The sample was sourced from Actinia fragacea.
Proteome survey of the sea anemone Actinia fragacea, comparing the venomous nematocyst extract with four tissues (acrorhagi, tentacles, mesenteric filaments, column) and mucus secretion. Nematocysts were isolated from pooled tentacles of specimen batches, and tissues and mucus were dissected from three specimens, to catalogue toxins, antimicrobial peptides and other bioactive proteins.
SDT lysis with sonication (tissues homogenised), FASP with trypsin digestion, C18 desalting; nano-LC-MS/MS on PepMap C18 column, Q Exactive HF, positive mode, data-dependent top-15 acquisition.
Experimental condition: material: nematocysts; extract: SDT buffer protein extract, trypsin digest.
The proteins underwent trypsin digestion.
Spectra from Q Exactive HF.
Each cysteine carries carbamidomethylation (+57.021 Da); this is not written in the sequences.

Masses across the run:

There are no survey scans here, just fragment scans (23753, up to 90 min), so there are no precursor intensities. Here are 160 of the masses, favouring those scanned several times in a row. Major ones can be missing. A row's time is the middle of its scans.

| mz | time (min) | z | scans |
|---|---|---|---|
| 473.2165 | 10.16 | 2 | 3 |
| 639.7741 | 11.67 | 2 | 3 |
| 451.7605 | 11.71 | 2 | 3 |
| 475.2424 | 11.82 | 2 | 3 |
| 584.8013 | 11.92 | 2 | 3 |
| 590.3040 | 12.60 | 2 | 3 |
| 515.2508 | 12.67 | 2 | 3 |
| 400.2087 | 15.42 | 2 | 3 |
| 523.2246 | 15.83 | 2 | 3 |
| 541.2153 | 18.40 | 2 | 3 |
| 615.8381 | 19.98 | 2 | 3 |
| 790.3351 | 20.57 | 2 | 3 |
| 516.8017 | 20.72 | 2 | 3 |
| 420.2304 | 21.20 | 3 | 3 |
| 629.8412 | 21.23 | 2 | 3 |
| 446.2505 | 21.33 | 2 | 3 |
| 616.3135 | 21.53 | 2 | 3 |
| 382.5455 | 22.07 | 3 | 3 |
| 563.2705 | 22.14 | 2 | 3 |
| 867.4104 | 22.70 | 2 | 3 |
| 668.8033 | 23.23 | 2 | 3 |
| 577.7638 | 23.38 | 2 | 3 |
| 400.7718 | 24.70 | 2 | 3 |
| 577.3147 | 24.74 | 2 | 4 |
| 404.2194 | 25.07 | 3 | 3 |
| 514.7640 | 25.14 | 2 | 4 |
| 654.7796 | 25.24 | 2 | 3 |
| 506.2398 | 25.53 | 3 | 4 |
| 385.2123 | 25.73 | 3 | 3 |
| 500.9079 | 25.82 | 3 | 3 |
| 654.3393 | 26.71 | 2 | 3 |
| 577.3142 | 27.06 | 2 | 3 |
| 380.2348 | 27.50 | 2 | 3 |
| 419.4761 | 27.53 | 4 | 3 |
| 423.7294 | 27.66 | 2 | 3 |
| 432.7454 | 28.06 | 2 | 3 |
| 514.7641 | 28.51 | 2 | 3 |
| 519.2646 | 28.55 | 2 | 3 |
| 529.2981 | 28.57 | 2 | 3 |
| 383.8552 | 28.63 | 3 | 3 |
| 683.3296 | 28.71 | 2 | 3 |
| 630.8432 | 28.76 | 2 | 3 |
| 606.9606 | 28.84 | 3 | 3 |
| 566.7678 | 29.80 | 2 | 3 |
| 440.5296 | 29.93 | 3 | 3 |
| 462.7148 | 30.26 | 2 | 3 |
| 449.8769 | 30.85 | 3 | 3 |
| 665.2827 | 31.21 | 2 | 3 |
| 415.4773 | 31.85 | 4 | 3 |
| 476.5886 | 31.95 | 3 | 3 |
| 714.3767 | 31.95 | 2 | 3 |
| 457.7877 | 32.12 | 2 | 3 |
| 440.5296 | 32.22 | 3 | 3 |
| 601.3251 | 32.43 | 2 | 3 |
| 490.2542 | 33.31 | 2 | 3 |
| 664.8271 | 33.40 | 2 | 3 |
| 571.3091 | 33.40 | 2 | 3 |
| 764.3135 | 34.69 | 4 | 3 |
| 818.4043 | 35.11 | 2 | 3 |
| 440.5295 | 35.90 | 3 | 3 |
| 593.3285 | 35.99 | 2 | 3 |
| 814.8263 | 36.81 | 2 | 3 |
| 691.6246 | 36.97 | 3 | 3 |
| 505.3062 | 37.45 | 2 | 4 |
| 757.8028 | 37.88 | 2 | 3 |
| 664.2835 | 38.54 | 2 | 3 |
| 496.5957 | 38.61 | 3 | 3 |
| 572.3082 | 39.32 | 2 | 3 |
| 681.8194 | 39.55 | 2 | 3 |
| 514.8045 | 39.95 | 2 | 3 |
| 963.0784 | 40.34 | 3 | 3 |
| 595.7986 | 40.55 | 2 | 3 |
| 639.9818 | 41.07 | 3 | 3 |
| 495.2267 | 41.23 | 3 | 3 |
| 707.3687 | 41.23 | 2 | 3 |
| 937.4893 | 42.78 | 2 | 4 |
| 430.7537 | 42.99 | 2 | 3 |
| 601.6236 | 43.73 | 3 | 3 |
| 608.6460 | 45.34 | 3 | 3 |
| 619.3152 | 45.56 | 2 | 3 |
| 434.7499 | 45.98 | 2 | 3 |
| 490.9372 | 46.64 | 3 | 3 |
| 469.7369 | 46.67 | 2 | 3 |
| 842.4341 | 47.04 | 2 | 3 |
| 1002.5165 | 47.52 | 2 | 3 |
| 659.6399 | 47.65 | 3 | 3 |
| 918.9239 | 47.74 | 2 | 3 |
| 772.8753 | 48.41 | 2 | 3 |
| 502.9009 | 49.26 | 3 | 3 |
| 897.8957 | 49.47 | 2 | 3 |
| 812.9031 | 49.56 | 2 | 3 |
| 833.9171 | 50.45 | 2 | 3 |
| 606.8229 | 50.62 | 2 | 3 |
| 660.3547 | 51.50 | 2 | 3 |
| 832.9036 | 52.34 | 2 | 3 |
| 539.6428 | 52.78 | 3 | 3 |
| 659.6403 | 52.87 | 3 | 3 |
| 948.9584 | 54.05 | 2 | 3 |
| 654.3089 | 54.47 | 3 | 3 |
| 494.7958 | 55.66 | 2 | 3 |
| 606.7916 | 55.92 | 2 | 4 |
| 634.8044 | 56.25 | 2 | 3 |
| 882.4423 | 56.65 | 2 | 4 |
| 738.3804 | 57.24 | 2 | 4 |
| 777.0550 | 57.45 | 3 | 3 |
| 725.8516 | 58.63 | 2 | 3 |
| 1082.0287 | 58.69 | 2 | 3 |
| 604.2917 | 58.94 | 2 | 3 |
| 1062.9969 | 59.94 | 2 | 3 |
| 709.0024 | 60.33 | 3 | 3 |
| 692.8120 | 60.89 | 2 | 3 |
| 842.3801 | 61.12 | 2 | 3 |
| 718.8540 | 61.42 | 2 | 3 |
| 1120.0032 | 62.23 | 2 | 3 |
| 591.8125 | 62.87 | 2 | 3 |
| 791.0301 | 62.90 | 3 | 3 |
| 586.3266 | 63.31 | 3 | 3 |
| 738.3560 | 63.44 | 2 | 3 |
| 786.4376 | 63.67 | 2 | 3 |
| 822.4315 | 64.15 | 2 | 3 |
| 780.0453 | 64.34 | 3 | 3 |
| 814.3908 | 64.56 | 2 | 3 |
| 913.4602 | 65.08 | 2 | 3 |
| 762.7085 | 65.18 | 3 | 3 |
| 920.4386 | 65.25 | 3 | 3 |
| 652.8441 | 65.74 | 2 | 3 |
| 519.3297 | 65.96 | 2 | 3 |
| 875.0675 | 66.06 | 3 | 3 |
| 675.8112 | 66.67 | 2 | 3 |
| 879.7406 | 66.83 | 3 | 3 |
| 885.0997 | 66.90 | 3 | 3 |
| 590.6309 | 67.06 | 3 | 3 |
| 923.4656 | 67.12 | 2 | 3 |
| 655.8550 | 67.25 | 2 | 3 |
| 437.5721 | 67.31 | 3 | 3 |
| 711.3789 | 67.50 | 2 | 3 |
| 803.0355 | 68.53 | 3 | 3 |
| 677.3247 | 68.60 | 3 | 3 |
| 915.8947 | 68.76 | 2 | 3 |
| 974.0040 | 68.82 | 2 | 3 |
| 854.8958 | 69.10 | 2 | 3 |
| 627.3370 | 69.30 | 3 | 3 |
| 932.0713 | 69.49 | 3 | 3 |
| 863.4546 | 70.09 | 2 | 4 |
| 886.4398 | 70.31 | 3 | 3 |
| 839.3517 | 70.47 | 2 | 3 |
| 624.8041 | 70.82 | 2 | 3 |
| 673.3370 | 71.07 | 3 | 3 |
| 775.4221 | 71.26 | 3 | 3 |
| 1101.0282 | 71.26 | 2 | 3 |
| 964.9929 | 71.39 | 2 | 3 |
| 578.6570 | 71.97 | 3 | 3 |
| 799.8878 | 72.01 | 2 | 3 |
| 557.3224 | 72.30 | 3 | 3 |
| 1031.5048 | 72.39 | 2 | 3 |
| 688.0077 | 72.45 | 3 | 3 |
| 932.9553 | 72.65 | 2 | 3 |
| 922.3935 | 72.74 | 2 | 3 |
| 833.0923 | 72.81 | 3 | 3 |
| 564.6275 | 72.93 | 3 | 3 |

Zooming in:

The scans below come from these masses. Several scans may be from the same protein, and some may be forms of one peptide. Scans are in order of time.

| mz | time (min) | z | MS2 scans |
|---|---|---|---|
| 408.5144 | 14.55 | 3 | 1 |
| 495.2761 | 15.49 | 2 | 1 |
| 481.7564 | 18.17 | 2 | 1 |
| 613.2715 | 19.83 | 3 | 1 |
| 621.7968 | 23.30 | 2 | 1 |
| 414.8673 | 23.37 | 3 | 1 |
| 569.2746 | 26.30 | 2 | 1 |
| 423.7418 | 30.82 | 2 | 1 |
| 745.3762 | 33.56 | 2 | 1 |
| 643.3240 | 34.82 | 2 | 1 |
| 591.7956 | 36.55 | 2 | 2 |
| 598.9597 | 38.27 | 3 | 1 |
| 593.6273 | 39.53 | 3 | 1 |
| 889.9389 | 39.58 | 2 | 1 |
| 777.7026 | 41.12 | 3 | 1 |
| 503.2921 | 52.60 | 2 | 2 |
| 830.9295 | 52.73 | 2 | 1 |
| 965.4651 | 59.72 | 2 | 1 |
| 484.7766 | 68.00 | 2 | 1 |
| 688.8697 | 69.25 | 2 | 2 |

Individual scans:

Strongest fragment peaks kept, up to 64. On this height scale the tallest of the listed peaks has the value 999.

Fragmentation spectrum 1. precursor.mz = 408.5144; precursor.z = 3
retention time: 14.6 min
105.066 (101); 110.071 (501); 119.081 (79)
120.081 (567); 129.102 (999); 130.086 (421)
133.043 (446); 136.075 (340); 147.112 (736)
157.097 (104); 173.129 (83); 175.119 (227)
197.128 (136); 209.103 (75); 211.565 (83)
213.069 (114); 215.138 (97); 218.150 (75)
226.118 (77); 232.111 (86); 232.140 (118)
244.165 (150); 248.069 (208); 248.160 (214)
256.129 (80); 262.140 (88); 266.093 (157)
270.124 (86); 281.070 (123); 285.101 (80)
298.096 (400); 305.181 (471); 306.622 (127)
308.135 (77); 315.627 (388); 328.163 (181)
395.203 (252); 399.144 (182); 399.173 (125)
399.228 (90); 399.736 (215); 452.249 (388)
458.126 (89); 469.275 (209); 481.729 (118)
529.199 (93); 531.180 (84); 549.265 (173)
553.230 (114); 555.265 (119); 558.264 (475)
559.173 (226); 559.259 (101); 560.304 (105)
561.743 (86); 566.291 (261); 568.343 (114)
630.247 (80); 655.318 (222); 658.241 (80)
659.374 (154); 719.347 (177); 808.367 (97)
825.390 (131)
Peak assignments: y1 at 147.11 | y2 at 248.16 | y3 at 305.18 | y4 at 452.25 | y5 at 566.29 | y7 at 825.39 | y8++ at 481.73 | y9++ at 561.74 | b3 at 399.14 | b4 at 559.17 | b5 at 658.24 | y1-H2O at 129.10 | y1-NH3 at 130.09 | y5-NH3 at 549.27 | y7-NH3 at 808.37 | y9-NH3++ at 553.23 | a4 at 531.18 | a5 at 630.25 | internal CHC at 458.13 | Imm-H at 110.07 | Imm-F at 120.08 | Imm-C(cam) at 133.04
Candidates:
#1 TCHCVNFGTK [99%]
Protein: Cysteine and glycine-rich protein 1-like (LOC116306377, A0A6P8IYN5, Actinia tenebrosa)

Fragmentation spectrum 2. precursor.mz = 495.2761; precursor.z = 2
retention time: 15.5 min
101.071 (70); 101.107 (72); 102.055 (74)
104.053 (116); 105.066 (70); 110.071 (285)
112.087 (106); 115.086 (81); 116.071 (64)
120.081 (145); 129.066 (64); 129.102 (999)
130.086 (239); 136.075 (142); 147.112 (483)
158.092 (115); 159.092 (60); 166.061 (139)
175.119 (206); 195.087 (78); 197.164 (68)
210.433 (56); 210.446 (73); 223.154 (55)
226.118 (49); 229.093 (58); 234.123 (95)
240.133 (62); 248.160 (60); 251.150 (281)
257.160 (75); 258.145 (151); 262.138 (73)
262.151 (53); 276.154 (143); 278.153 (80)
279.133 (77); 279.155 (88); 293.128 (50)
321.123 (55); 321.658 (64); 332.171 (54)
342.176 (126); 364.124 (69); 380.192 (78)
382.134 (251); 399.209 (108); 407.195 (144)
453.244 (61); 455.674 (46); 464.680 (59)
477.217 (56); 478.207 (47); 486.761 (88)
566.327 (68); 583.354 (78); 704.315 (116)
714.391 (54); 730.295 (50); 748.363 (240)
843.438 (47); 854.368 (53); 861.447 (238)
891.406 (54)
Peak assignments: y1 at 147.11 | y2 at 276.15 | y3 at 407.20 | y6 at 748.36 | y7 at 861.45 | b5 at 583.35 | b6 at 714.39 | b7 at 843.44 | y1-H2O at 129.10 | y1-NH3 at 130.09 | y2-H2O at 258.15 | b4-NH3 at 453.24 | b5-NH3 at 566.33 | a1 at 101.11 | precursor-NH3++ at 486.76 | internal LNN at 342.18 | Imm-E at 102.06 | Imm-M at 104.05
Candidates:
#1 KLNNIMEK [99%]
Protein: a variant or close relative of Fibrinogen C domain-containing protein 1-like (LOC116300731, A0A6P8IFQ5, Actinia tenebrosa)

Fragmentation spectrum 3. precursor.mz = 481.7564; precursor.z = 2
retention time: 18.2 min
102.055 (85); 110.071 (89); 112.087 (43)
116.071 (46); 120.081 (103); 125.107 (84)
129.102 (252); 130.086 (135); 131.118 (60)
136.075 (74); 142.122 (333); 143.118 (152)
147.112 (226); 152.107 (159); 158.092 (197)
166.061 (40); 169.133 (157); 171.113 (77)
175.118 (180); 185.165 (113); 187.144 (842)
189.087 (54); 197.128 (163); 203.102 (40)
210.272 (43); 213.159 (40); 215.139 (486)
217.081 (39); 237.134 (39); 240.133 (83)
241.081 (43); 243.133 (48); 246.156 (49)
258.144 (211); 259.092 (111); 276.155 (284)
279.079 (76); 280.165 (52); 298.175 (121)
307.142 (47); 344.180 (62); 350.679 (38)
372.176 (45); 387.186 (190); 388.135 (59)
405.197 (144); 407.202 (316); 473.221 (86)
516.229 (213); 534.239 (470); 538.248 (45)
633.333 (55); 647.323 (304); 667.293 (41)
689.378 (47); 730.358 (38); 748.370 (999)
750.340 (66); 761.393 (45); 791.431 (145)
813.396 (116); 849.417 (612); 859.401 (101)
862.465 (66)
Peak assignments: y1 at 147.11 | y2 at 276.16 | y3 at 405.20 | y4 at 534.24 | y5 at 647.32 | y6 at 748.37 | y7 at 849.42 | b2 at 215.14 | y1-H2O at 129.10 | y1-NH3 at 130.09 | y2-H2O at 258.14 | y3-H2O at 387.19 | y4-H2O at 516.23 | y6-H2O at 730.36 | b2-H2O at 197.13 | b3-H2O at 298.18 | a2 at 187.14 | internal TT at 203.10 | internal EE-H2O at 241.08 | internal IE at 243.13 | internal EE at 259.09 | internal TIE at 344.18 | internal IEE at 372.18 | internal EEE at 388.14 | internal TIEE at 473.22 | Imm-E at 102.06
Candidates:
#1 LTTIEEEK [90%]
Protein: Spectrin alpha chain, non-erythrocytic 1-like (LOC116308157, A0A6P8J9G7, Actinia tenebrosa)

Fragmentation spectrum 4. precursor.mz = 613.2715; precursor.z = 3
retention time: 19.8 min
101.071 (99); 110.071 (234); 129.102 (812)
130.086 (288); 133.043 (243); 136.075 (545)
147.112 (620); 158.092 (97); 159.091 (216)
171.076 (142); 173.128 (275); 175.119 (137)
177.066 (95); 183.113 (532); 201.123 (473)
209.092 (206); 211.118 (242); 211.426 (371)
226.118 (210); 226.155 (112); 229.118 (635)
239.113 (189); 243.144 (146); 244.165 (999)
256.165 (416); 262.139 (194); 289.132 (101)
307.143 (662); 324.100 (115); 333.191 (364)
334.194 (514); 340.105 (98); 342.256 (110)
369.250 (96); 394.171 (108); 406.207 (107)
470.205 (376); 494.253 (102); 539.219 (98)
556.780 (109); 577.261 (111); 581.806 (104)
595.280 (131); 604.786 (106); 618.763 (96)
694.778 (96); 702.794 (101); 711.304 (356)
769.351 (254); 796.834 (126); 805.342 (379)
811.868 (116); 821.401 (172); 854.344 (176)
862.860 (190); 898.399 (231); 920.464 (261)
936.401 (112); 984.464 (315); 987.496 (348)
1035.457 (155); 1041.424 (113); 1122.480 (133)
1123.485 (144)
Peak assignments: y1 at 147.11 | y2 at 307.14 | y3 at 470.21 | y6 at 769.35 | y7 at 898.40 | y8 at 1035.46 | y9 at 1122.48 | y10++ at 618.76 | y12++ at 711.30 | y14++ at 805.34 | y15++ at 862.86 | b2 at 229.12 | y1-H2O at 129.10 | y1-NH3 at 130.09 | y2-H2O at 289.13 | y12-NH3++ at 702.79 | y14-NH3++ at 796.83 | y15-NH3++ at 854.34 | a2 at 201.12 | Imm-H at 110.07 | Imm-C(cam) at 133.04 | Imm-Y at 136.08 | y9 isotope at 1123.49
Candidates:
#1 LDSTNANSHEGE[+14.0157]VYCK [85%]
Protein: Cysteine and glycine-rich protein 1-like (LOC116306377, A0A6P8IYN5, Actinia tenebrosa)

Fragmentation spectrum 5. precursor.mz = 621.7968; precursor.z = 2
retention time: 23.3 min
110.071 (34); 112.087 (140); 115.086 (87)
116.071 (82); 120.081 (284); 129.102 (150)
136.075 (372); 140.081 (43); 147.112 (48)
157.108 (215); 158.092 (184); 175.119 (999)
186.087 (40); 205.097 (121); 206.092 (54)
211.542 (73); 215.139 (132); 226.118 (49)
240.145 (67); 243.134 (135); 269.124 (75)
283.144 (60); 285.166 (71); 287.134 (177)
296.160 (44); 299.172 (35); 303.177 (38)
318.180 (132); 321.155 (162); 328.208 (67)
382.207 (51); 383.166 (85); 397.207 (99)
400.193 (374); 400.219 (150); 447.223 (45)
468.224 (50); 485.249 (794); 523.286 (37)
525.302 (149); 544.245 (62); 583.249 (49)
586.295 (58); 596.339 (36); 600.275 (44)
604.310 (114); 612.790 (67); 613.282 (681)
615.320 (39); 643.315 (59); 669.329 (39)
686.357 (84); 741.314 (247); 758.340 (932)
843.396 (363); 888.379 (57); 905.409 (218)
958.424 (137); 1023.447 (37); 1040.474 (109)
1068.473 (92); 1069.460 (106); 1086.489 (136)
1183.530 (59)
Peak assignments: y1 at 175.12 | y3 at 485.25 | y4 at 600.28 | y7 at 843.40 | y8 at 958.42 | y9 at 1086.49 | b2 at 285.17 | b3 at 400.19 | b5 at 544.25 | b6 at 643.32 | b7 at 758.34 | b8 at 905.41 | b9 at 1068.47 | y1-H2O at 157.11 | y1-NH3 at 158.09 | y2-NH3 at 321.16 | y3-NH3 at 468.22 | y4-NH3 at 583.25 | y9-NH3 at 1069.46 | b3-NH3 at 383.17 | b7-NH3 at 741.31 | b8-NH3 at 888.38 | a6 at 615.32 | a9 at 1040.47 | precursor-H2O++ at 612.79 | precursor-NH3++ at 613.28 | Imm-R-NH3 at 112.09 | Imm-F at 120.08 | Imm-Y at 136.08
Candidates:
#1 RQDGSVDFYR [99%]
Protein: Fibrinogen C domain-containing protein 1-like (LOC116300731, A0A6P8IFQ5, Actinia tenebrosa)

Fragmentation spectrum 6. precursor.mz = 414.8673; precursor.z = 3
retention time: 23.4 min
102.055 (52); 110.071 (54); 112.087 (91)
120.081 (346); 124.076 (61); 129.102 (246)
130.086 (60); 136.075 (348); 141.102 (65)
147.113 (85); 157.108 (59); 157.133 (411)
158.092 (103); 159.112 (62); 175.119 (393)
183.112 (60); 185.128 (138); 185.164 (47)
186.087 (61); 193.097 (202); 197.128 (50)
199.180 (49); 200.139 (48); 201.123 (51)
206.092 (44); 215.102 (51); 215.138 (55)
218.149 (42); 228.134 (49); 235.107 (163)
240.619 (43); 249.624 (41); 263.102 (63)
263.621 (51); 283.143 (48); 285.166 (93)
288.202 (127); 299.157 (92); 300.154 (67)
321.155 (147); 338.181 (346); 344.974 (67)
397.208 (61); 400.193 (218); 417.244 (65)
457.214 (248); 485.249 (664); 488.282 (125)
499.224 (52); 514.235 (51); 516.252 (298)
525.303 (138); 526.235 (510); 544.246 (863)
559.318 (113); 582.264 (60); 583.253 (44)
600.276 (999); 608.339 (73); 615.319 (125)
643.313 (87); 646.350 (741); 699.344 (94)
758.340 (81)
The same neutral mass as scan 5, in a different charge state and at about the same time. The peaks in common include that scan's b2, b3, b5, b6, b7, y1, y3 and y4.
Peak assignments: y1 at 175.12 | y2 at 338.18 | y3 at 485.25 | y4 at 600.28 | y5 at 699.34 | b2 at 285.17 | b3 at 400.19 | b4 at 457.21 | b5 at 544.25 | b6 at 643.31 | b7 at 758.34 | y1-H2O at 157.11 | y1-NH3 at 158.09 | y2-NH3 at 321.16 | y4-H2O at 582.26 | y4-NH3 at 583.25 | b5-H2O at 526.24 | b5-H2O++ at 263.62 | a5 at 516.25 | a6 at 615.32 | internal VD at 215.10 | internal DF-CO at 235.11 | internal DF at 263.10 | Imm-R-NH3 at 112.09 | Imm-F at 120.08 | Imm-Y at 136.08
Candidates:
#1 RQDGSVDFYR [99%]
Protein: Fibrinogen C domain-containing protein 1-like (LOC116300731, A0A6P8IFQ5, Actinia tenebrosa)

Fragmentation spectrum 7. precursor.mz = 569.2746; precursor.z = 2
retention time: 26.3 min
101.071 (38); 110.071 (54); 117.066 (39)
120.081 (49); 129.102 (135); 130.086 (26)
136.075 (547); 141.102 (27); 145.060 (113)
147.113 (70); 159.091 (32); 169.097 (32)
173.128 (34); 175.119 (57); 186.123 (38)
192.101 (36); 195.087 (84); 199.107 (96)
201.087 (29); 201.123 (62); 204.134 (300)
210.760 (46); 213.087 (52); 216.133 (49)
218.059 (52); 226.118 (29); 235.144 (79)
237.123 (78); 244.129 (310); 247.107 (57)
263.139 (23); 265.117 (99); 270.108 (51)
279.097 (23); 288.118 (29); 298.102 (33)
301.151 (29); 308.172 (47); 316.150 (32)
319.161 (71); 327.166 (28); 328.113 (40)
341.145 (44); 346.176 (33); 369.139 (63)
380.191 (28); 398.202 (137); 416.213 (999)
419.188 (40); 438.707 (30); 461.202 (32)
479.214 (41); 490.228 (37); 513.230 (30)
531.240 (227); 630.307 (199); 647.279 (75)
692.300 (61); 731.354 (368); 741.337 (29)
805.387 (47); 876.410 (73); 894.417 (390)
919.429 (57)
Peak assignments: y1 at 147.11 | y2 at 204.13 | y3 at 319.16 | y4 at 416.21 | y5 at 531.24 | y6 at 630.31 | y7 at 731.35 | y8 at 894.42 | b2 at 145.06 | b3 at 244.13 | y1-H2O at 129.10 | y1-NH3 at 130.09 | y2-H2O at 186.12 | y3-H2O at 301.15 | y4-H2O at 398.20 | y5-H2O at 513.23 | y8-H2O at 876.41 | y8-H2O++ at 438.71 | b3-H2O at 226.12 | b5-H2O at 490.23 | a2 at 117.07 | a3 at 216.13 | internal TV-CO at 173.13 | internal TV at 201.12 | internal DP at 213.09 | internal VY-CO at 235.14 | internal YT-CO at 237.12 | internal YT-H2O at 247.11 | internal VY at 263.14 | internal YT at 265.12 | internal PDG at 270.11 | internal TVD at 316.15 | internal DPD at 328.11 | internal YTVD at 479.21 | Imm-Y at 136.08
Candidates:
#1 SGVYTVDPDGK [99%]
Protein: a variant or close relative of Fibrinogen C domain-containing protein 1-like (LOC116300731, A0A6P8IFQ5, Actinia tenebrosa)

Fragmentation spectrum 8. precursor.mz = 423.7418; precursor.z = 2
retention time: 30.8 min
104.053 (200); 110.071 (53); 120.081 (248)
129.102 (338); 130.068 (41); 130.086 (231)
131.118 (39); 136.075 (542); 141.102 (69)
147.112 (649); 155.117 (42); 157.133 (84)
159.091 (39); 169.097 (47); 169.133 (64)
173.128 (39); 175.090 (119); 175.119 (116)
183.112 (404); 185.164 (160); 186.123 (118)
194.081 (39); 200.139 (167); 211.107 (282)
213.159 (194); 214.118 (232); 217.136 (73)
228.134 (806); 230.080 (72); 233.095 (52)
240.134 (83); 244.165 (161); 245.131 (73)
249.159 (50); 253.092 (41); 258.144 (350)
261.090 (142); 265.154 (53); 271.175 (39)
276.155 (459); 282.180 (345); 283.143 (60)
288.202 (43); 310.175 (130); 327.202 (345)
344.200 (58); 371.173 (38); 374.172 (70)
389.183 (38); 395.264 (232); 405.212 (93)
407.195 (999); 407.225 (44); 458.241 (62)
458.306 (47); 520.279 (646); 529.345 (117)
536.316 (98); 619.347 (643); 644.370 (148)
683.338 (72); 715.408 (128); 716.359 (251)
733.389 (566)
Peak assignments: y1 at 147.11 | y2 at 276.16 | y3 at 407.20 | y4 at 520.28 | y5 at 619.35 | y5++ at 310.18 | y6 at 733.39 | b2 at 228.13 | b3 at 327.20 | y1-H2O at 129.10 | y1-NH3 at 130.09 | y2-H2O at 258.14 | y3-H2O at 389.18 | y6-NH3 at 716.36 | b2-NH3 at 211.11 | b6-NH3 at 683.34 | a2 at 200.14 | internal VI-CO at 185.16 | internal NV-CO at 186.12 | internal VI at 213.16 | internal NV at 214.12 | internal IM-CO at 217.14 | internal ME-CO at 233.10 | internal IM at 245.13 | internal ME at 261.09 | internal VIM at 344.20 | internal IME at 374.17 | internal NVIM at 458.24 | Imm-M at 104.05
Candidates:
#1 LNVIMEK [99%]
Protein: Fibrinogen C domain-containing protein 1-like (LOC116300731, A0A6P8IFQ5, Actinia tenebrosa)

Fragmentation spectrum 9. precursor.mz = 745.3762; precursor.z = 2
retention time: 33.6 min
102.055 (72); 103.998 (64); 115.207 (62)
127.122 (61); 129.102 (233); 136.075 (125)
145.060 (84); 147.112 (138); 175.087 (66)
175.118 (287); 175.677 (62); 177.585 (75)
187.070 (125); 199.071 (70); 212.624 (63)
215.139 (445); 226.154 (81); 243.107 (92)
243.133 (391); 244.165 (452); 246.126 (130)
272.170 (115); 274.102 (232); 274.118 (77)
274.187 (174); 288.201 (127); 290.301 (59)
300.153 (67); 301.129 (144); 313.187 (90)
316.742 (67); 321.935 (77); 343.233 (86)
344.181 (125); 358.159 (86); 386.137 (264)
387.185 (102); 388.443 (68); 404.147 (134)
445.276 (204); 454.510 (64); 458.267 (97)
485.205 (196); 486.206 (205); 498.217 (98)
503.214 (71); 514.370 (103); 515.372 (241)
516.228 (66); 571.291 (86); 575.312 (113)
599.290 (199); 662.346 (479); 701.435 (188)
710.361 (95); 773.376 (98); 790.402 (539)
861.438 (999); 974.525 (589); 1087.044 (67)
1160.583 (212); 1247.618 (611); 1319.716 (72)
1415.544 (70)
Peak assignments: y1 at 175.12 | y2 at 274.19 | y5 at 575.31 | y6 at 662.35 | y7 at 790.40 | y8 at 861.44 | y9 at 974.53 | y11 at 1160.58 | y12 at 1247.62 | b2 at 243.13 | b4 at 387.19 | b5 at 516.23 | y7-NH3 at 773.38 | b5-H2O at 498.22 | a2 at 215.14 | internal SG at 145.06 | internal GE at 187.07 | internal ESG at 274.10 | internal GEL at 300.15 | internal LAQ at 313.19 | Imm-E at 102.06
Candidates:
#1 LESGELAQSTAEVR [99%]
Protein: Sestrin-1-like (LOC116302296, A0A6P8IKG2, Actinia tenebrosa)

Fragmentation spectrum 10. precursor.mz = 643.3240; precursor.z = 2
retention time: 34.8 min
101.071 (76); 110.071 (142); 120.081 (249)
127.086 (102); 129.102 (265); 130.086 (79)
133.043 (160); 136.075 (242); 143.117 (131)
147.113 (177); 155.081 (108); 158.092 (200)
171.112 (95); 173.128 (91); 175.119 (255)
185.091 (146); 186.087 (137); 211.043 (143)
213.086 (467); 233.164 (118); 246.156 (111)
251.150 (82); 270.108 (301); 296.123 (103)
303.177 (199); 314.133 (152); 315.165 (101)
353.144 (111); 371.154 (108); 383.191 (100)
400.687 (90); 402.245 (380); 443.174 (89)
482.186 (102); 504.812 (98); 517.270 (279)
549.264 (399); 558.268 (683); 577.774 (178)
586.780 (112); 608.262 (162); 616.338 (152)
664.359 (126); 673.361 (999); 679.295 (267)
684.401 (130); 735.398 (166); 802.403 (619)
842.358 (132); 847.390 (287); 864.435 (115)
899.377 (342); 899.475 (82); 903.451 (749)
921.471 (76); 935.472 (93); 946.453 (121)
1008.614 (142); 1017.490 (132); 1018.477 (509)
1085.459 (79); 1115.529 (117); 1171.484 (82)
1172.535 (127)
Peak assignments: y1 at 175.12 | y2 at 246.16 | y3 at 303.18 | y4 at 402.25 | y5 at 517.27 | y6 at 616.34 | y7 at 673.36 | y8 at 802.40 | y9 at 903.45 | y10 at 1018.48 | y11 at 1115.53 | y11++ at 558.27 | y12++ at 586.78 | b2 at 171.11 | b4 at 383.19 | y1-NH3 at 158.09 | y11-H2O++ at 549.26 | y12-H2O++ at 577.77 | a2 at 143.12 | internal GP-CO at 127.09 | internal GP at 155.08 | internal PD-CO at 185.09 | internal PD at 213.09 | internal GPD at 270.11 | internal PDT-H2O at 296.12 | internal PDT at 314.13 | internal GPDT at 371.15 | internal PDTE at 443.17
Candidates:
#1 LGPDTEGVDVGAR [99%]
Protein: Probable quinone oxidoreductase (LOC116297740, A0A6P8HZU0, Actinia tenebrosa)

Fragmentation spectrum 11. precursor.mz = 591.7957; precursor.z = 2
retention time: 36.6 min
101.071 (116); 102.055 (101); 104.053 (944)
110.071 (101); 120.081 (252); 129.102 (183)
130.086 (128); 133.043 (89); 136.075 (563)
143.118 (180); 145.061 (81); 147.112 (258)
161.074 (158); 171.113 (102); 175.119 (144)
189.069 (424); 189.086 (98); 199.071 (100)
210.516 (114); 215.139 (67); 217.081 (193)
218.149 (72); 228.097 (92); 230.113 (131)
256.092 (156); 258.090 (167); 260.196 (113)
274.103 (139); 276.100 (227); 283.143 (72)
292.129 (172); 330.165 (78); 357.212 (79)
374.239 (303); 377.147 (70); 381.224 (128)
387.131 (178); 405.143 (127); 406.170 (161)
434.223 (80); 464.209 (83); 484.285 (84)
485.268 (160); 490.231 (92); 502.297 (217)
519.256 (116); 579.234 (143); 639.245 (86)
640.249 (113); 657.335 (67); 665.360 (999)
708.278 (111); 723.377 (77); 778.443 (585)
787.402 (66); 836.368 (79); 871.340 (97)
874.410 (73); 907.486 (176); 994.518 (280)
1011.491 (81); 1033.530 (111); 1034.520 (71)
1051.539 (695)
Peak assignments: y1 at 147.11 | y2 at 260.20 | y3 at 374.24 | y4 at 502.30 | y5 at 665.36 | y6 at 778.44 | y7 at 907.49 | y8 at 994.52 | y9 at 1051.54 | b2 at 189.07 | b3 at 276.10 | b4 at 405.14 | y1-H2O at 129.10 | y1-NH3 at 130.09 | y3-NH3 at 357.21 | y4-H2O at 484.29 | y4-NH3 at 485.27 | y9-H2O at 1033.53 | y9-NH3 at 1034.52 | b3-H2O at 258.09 | b4-H2O at 387.13 | a2 at 161.07 | a4 at 377.15 | internal GS at 145.06 | internal SE-CO at 189.09 | internal SE-H2O at 199.07 | internal SE at 217.08 | internal GSE-H2O at 256.09 | internal GSE at 274.10 | internal YQ at 292.13 | internal SEI at 330.17 | internal YQN at 406.17 | internal IYQN at 519.26 | Imm-Q at 101.07 | Imm-E at 102.06 | Imm-M at 104.05 | Imm-Y at 136.08
Candidates:
#1 MGSEIYQNLK [99%]
Protein: Enolase (LOC116297526, A0A6P8I1G4, Actinia tenebrosa)

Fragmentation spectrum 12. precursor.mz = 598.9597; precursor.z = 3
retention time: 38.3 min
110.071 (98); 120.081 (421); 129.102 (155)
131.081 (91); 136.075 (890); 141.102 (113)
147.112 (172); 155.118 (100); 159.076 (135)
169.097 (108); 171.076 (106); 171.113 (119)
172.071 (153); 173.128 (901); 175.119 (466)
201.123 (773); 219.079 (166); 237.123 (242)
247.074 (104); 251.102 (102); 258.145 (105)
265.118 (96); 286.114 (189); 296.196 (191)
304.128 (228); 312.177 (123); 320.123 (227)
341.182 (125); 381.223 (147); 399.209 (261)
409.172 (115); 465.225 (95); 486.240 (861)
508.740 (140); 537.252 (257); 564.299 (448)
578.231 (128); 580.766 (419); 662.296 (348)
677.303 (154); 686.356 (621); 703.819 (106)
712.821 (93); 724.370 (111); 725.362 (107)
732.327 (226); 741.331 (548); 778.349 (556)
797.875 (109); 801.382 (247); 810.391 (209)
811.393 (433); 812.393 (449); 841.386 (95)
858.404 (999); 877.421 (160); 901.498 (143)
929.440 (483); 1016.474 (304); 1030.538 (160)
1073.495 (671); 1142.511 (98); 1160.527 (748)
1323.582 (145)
Peak assignments: y1 at 175.12 | y10 at 1016.47 | y10++ at 508.74 | y11 at 1073.50 | y11++ at 537.25 | y12 at 1160.53 | y12++ at 580.77 | y13 at 1323.58 | y13++ at 662.30 | y14++ at 712.82 | y15++ at 741.33 | y16++ at 797.88 | y17++ at 841.39 | b2 at 201.12 | y12-H2O at 1142.51 | y14-H2O++ at 703.82 | y15-H2O++ at 732.33 | b3-H2O at 296.20 | a2 at 173.13 | internal GT-CO at 131.08 | internal GT at 159.08 | internal LG at 171.11 | internal TY-CO at 237.12 | internal YS at 251.10 | internal SLG at 258.15 | internal TY at 265.12 | internal GTYS at 409.17 | Imm-H at 110.07 | Imm-Y at 136.08
Candidates:
#1 LSLGTYSGTAGDSLSGH[+15.9949]R [20%]
#2 LSIGTYSGTAGDSLSGH[+15.9949]R [20%]
These differ only by I and L, which have the same mass.
Protein: a variant or close relative of Fibrinogen C domain-containing protein 1-like (LOC116300731, A0A6P8IFQ5, Actinia tenebrosa), if the peptide is right

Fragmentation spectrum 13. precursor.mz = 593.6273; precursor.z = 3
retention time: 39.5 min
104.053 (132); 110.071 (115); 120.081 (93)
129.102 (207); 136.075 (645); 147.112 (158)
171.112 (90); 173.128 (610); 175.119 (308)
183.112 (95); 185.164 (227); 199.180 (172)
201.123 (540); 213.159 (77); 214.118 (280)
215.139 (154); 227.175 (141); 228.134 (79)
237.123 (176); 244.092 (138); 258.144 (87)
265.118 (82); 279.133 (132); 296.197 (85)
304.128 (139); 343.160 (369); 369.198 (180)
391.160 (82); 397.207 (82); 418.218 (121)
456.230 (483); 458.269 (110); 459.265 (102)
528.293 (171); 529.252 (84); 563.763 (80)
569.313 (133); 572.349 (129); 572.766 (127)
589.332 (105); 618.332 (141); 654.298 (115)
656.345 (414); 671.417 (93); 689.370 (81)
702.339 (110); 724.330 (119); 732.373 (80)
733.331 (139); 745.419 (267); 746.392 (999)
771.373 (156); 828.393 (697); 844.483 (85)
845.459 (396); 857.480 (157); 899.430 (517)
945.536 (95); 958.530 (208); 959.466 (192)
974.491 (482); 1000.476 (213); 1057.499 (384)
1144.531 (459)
Peak assignments: y1 at 175.12 | y3 at 369.20 | y4 at 456.23 | y5 at 569.31 | y6 at 656.35 | y7 at 771.37 | y8 at 828.39 | y9 at 899.43 | y10 at 1000.48 | y11 at 1057.50 | y11++ at 529.25 | y12 at 1144.53 | y12++ at 572.77 | y13++ at 654.30 | y15++ at 733.33 | b2 at 201.12 | y12-H2O++ at 563.76 | y15-H2O++ at 724.33 | b2-H2O at 183.11 | b3-H2O at 296.20 | a2 at 173.13 | internal IG at 171.11 | internal TY-CO at 237.12 | internal AGD at 244.09 | internal SIG at 258.14 | internal TY at 265.12 | Imm-H at 110.07 | Imm-Y at 136.08
Candidates:
#1 LSIGTYSGTAGDSLSGHR [80%]
#2 LSLGTYSGTAGDSLSGHR [15%]
These differ only by I and L, which have the same mass.
Protein: a variant or close relative of Fibrinogen C domain-containing protein 1-like (LOC116300731, A0A6P8IFQ5, Actinia tenebrosa)
Further peaks fit a co-eluting peptide: ELTVGVGNTGIK, charge 2, m/z 594.34; its peaks: y1 at 147.11 | y6 at 589.33 | y8 at 745.42 | y9 at 844.48 | y10 at 945.54

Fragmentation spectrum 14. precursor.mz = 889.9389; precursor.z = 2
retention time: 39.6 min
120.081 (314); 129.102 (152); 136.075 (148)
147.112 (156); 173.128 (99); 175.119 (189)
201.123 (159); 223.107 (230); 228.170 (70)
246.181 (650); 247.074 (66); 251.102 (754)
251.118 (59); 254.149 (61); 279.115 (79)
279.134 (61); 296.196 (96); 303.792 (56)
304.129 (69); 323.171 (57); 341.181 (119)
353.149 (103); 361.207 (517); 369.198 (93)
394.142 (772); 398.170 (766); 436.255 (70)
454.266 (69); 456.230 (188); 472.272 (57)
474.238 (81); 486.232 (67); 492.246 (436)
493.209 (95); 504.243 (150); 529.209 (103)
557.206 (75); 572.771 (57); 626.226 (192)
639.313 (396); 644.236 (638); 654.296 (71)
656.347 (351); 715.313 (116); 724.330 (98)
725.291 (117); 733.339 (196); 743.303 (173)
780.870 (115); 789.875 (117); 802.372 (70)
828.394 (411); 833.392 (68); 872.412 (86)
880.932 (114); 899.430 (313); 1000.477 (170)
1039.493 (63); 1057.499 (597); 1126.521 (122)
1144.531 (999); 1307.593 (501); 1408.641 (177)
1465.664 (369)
Peak assignments: y1 at 175.12 | y3 at 369.20 | y4 at 456.23 | y6 at 656.35 | y8 at 828.39 | y9 at 899.43 | y10 at 1000.48 | y11 at 1057.50 | y12 at 1144.53 | y12++ at 572.77 | y13 at 1307.59 | y13++ at 654.30 | y14 at 1408.64 | y15 at 1465.66 | y15++ at 733.34 | y16++ at 789.88 | y17++ at 833.39 | b2 at 201.12 | b5 at 472.27 | y6-NH3 at 639.31 | y11-H2O at 1039.49 | y12-H2O at 1126.52 | y15-H2O++ at 724.33 | y16-H2O++ at 780.87 | b3-H2O at 296.20 | b5-H2O at 454.27 | a2 at 173.13 | precursor-H2O++ at 880.93 | internal YS-CO at 223.11 | internal YS at 251.10 | Imm-Y at 136.08
Candidates:
#1 LSIGTYSGTAGDSLSGHR [80%]
#2 LSLGTYSGTAGDSLSGHR [15%]
These differ only by I and L, which have the same mass.
Protein: a variant or close relative of Fibrinogen C domain-containing protein 1-like (LOC116300731, A0A6P8IFQ5, Actinia tenebrosa)

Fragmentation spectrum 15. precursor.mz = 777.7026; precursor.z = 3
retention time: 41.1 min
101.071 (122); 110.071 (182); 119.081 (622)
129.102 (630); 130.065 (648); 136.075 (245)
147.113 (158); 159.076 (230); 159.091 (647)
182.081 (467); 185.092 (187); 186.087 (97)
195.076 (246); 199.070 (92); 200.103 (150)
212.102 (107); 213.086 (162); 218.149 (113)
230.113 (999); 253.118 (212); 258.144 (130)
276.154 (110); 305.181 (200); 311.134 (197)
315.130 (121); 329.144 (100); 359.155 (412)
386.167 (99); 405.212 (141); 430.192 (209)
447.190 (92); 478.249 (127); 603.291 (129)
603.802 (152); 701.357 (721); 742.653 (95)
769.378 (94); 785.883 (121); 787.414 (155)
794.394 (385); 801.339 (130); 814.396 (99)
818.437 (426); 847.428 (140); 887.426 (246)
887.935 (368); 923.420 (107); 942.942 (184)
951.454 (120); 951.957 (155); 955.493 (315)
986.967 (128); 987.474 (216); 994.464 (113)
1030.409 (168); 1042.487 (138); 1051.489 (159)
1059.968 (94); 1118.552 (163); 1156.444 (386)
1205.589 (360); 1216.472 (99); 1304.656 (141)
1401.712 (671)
Peak assignments: y1 at 147.11 | y2 at 218.15 | y3 at 305.18 | y8 at 818.44 | y9 at 955.49 | y9++ at 478.25 | y10 at 1118.55 | y11 at 1205.59 | y11++ at 603.29 | y12 at 1304.66 | y13 at 1401.71 | y13++ at 701.36 | y14++ at 794.39 | y16++ at 887.43 | y17++ at 951.45 | y18++ at 986.97 | y19++ at 1051.49 | b2 at 230.11 | b3 at 359.16 | b4 at 430.19 | y1-H2O at 129.10 | y14-NH3++ at 785.88 | y17-NH3++ at 942.94 | y19-H2O++ at 1042.49 | b2-H2O at 212.10 | b2-NH3 at 213.09 | internal GT at 159.08 | internal QG at 186.09 | internal AQ at 200.10 | internal QEA-H2O at 311.13 | internal QGE at 315.13 | internal QEA at 329.14 | internal EAQG at 386.17 | Imm-Q at 101.07 | Imm-H at 110.07 | Imm-Y at 136.08 | Imm-W at 159.09 | y16++ isotope at 887.94 | y17++ isotope at 951.96 | y18++ isotope at 987.47
Candidates:
#1 TQEAQGEWPVSYHGTNLQSAK [99%]
Protein: Uncharacterized protein LOC116298081 (LOC116298081, A0A6P8IAN1, Actinia tenebrosa)

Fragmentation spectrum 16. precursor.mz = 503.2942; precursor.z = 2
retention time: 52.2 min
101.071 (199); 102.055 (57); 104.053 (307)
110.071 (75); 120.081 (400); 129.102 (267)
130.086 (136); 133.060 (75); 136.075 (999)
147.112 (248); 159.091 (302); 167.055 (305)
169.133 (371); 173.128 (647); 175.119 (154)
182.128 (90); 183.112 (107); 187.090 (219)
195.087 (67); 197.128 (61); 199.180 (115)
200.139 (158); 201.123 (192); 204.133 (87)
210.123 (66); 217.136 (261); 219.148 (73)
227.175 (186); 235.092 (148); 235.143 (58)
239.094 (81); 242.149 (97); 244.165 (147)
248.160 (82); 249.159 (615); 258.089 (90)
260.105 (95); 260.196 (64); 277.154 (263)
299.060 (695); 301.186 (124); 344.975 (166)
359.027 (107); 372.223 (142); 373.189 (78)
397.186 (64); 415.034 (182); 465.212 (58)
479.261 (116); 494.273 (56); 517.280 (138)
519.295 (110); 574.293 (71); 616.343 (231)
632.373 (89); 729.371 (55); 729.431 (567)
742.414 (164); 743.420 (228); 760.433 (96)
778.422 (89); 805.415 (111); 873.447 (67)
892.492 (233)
Peak assignments: y1 at 147.11 | y2 at 244.17 | y3 at 301.19 | y4 at 372.22 | y6 at 616.34 | y7 at 729.43 | y8 at 892.49 | b2 at 277.15 | y1-H2O at 129.10 | y1-NH3 at 130.09 | a2 at 249.16 | internal MAG at 260.11 | internal IMAG at 373.19 | Imm-M at 104.05 | Imm-Y at 136.08
Candidates:
#1 IYLIMAGPK [99%]
Protein: Ran-binding protein 3-like isoform X1 (LOC116290936, A0A6P8HMP9, Actinia tenebrosa)

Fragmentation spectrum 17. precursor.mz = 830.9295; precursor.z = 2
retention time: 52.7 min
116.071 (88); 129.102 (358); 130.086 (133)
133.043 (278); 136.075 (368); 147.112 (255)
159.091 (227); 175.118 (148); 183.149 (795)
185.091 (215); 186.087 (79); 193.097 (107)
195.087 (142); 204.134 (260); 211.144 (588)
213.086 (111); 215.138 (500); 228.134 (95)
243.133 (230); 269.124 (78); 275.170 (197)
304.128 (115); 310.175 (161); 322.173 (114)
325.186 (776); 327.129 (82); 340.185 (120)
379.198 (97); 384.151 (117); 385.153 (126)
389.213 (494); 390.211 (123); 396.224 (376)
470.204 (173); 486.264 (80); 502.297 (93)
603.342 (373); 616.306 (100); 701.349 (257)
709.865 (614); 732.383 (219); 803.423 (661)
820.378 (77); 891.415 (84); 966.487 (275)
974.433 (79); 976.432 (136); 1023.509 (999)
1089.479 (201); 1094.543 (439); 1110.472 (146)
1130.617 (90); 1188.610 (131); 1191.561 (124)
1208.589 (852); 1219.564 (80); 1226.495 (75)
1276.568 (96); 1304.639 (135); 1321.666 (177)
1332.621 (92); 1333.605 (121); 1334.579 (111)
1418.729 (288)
Peak assignments: y1 at 147.11 | y2 at 204.13 | y3 at 275.17 | y4 at 389.21 | y5 at 502.30 | y6 at 603.34 | y7 at 732.38 | y8 at 803.42 | y9 at 966.49 | y10 at 1023.51 | y11 at 1094.54 | y12 at 1208.59 | y13 at 1321.67 | y14 at 1418.73 | y14++ at 709.87 | b2 at 243.13 | b3 at 340.19 | y1-H2O at 129.10 | y1-NH3 at 130.09 | y12-NH3 at 1191.56 | y13-NH3 at 1304.64 | y14-NH3++ at 701.35 | b3-H2O at 322.17 | a2 at 215.14 | internal LP-CO at 183.15 | internal NA at 186.09 | internal LP at 211.14 | internal LN at 228.13 | internal PLN at 325.19 | internal PLNA at 396.22 | internal PLNAGY at 616.31 | Imm-Y at 136.08
Candidates:
#1 ELPLNAGYAETINAGK [99%]
Protein: Protein phosphatase 1H-like (LOC116299714, A0A6P8IAR1, Actinia tenebrosa)

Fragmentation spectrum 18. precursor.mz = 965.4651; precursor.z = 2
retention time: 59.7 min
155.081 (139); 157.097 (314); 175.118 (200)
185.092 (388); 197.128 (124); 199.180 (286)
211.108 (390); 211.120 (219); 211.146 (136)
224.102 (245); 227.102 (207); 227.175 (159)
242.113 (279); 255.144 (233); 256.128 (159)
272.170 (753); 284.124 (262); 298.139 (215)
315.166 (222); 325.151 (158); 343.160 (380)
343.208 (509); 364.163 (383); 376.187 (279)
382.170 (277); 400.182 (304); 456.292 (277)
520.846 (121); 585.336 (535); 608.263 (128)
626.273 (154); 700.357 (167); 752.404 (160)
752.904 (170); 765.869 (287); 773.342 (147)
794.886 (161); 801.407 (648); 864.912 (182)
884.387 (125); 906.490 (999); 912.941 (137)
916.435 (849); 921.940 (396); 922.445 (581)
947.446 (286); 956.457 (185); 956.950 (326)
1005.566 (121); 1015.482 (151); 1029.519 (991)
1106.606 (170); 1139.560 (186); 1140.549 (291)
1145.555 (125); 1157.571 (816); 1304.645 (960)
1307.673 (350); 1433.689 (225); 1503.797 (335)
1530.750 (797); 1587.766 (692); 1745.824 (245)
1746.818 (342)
Peak assignments: y1 at 175.12 | y2 at 272.17 | y3 at 343.21 | y4 at 456.29 | y5 at 585.34 | y6 at 700.36 | y7 at 801.41 | y8 at 916.44 | y9 at 1029.52 | y10 at 1157.57 | y11 at 1304.65 | y12 at 1433.69 | y13 at 1530.75 | y13++ at 765.87 | y14 at 1587.77 | y16 at 1745.82 | y17++ at 921.94 | b2 at 185.09 | b3 at 242.11 | b4 at 343.16 | b5 at 400.18 | b7 at 626.27 | b8 at 773.34 | y2-NH3 at 255.14 | y10-H2O at 1139.56 | y10-NH3 at 1140.55 | y16-NH3++ at 864.91 | y17-H2O++ at 912.94 | b3-H2O at 224.10 | b4-H2O at 325.15 | b5-H2O at 382.17 | b7-H2O at 608.26 | a2 at 157.10 | a4 at 315.17 | precursor-H2O++ at 956.46 | precursor-NH3++ at 956.95 | internal PG at 155.08 | internal PE at 227.10 | internal PGT at 256.13 | internal GPE at 284.12 | y17++ isotope at 922.45 | y16 isotope at 1746.82
Candidates:
#1 SPGTGPEFQLDTDELAPR [99%]
Protein: Uncharacterized protein LOC116298081 (LOC116298081, A0A6P8IAN1, Actinia tenebrosa)

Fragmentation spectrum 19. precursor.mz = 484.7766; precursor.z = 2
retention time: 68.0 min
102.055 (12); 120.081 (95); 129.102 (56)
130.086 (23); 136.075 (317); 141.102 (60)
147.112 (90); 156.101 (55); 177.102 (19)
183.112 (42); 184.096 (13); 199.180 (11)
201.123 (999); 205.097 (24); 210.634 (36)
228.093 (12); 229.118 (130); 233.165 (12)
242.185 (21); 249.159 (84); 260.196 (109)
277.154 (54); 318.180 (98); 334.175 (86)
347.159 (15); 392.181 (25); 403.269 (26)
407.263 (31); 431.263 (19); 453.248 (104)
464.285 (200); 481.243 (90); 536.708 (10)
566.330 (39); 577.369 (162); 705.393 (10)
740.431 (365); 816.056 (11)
Peak assignments: y1 at 147.11 | y2 at 260.20 | y3 at 407.26 | y4 at 464.29 | y5 at 577.37 | y6 at 740.43 | b2 at 229.12 | b3 at 392.18 | y1-H2O at 129.10 | y1-NH3 at 130.09 | y2-H2O at 242.19 | a2 at 201.12 | internal GF-CO at 177.10 | internal GF at 205.10 | internal IY-CO at 249.16 | internal IY at 277.15 | internal LGF at 318.18 | internal YLG at 334.18 | internal LGFI at 431.26 | internal YLGF at 481.24 | Imm-F at 120.08 | Imm-Y at 136.08
Candidates:
#1 DIYLGFIK [99%]
Protein: Enolase (LOC116297526, A0A6P8I1G4, Actinia tenebrosa)

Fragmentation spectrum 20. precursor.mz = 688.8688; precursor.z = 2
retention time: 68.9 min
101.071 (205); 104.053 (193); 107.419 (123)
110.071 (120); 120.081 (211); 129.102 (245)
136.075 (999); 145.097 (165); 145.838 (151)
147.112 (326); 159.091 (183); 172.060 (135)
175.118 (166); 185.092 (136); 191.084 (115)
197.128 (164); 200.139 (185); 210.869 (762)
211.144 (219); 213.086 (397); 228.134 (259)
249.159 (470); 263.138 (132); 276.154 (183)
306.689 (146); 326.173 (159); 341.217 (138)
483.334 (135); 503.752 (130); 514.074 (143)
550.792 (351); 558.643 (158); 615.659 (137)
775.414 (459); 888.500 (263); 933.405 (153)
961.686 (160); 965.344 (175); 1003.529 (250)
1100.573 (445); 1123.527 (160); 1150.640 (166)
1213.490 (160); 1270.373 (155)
Peak assignments: y1 at 147.11 | y2 at 276.15 | y7 at 775.41 | y8 at 888.50 | y9 at 1003.53 | y10 at 1100.57 | y10++ at 550.79 | y1-H2O at 129.10 | a2 at 249.16 | Imm-Y at 136.08
Candidates:
#1 LYPDIGTILDEK [95%]
Protein: Sestrin-1-like (LOC116302296, A0A6P8IKG2, Actinia tenebrosa)

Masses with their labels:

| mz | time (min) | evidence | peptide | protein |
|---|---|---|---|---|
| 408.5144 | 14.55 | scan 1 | TCHCVNFGTK | Cysteine and glycine-rich protein 1-like (A0A6P8IYN5) |
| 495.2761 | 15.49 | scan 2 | KLNNIMEK | a variant or close relative of Fibrinogen C domain-containing protein 1-like (A0A6P8IFQ5) |
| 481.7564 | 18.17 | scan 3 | LTTIEEEK | Spectrin alpha chain, non-erythrocytic 1-like (A0A6P8J9G7) |
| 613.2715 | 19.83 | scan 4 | LDSTNANSHEGE[+14.0157]VYCK | Cysteine and glycine-rich protein 1-like (A0A6P8IYN5) |
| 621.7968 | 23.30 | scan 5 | RQDGSVDFYR | Fibrinogen C domain-containing protein 1-like (A0A6P8IFQ5) |
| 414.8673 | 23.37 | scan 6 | RQDGSVDFYR | Fibrinogen C domain-containing protein 1-like (A0A6P8IFQ5) |
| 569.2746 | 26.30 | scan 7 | SGVYTVDPDGK | a variant or close relative of Fibrinogen C domain-containing protein 1-like (A0A6P8IFQ5) |
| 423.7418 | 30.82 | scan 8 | LNVIMEK | Fibrinogen C domain-containing protein 1-like (A0A6P8IFQ5) |
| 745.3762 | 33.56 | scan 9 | LESGELAQSTAEVR | Sestrin-1-like (A0A6P8IKG2) |
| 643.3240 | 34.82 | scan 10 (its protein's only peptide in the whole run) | LGPDTEGVDVGAR | Probable quinone oxidoreductase (A0A6P8HZU0) (rests on one peptide) |
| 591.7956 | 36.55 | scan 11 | MGSEIYQNLK | Enolase (A0A6P8I1G4) |
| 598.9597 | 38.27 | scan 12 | LSLGTYSGTAGDSLSGH[+15.9949]R (only a guess) | a variant or close relative of Fibrinogen C domain-containing protein 1-like (A0A6P8IFQ5), if the peptide is right |
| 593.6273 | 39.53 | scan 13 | LSIGTYSGTAGDSLSGHR (I or L uncertain) | a variant or close relative of Fibrinogen C domain-containing protein 1-like (A0A6P8IFQ5) |
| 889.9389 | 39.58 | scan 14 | LSIGTYSGTAGDSLSGHR (I or L uncertain) | a variant or close relative of Fibrinogen C domain-containing protein 1-like (A0A6P8IFQ5) |
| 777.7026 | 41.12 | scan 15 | TQEAQGEWPVSYHGTNLQSAK | Uncharacterized protein LOC116298081 (A0A6P8IAN1) |
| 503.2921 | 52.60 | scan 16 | IYLIMAGPK | Ran-binding protein 3-like isoform X1 (A0A6P8HMP9) |
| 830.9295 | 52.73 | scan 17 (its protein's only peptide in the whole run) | ELPLNAGYAETINAGK | Protein phosphatase 1H-like (A0A6P8IAR1) (rests on one peptide) |
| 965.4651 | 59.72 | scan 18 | SPGTGPEFQLDTDELAPR | Uncharacterized protein LOC116298081 (A0A6P8IAN1) |
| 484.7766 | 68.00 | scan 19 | DIYLGFIK | Enolase (A0A6P8I1G4) |
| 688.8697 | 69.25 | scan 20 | LYPDIGTILDEK | Sestrin-1-like (A0A6P8IKG2) |

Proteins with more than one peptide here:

- Scans 1 and 4: 2 peptides of Cysteine and glycine-rich protein 1-like (LOC116306377, A0A6P8IYN5, Actinia tenebrosa). These scans cover residues 66-75 and 183-198 of its 223 residues.
- Scans 2, 5, 6, 7, 8, 13 and 14: 5 peptides of Fibrinogen C domain-containing protein 1-like (LOC116300731, A0A6P8IFQ5, Actinia tenebrosa) or of its close relatives. Scan 12 may belong here too.
- Scans 9 and 20: 2 peptides of Sestrin-1-like (LOC116302296, A0A6P8IKG2, Actinia tenebrosa). These scans cover residues 349-362 and 416-427 of its 541 residues.
- Scans 11 and 19: 2 peptides of Enolase (LOC116297526, A0A6P8I1G4, Actinia tenebrosa). These scans cover residues 230-239 and 325-332 of its 480 residues.
- Scans 15 and 18: 2 peptides of Uncharacterized protein LOC116298081 (LOC116298081, A0A6P8IAN1, Actinia tenebrosa). These scans cover residues 133-150 and 202-222 of its 320 residues.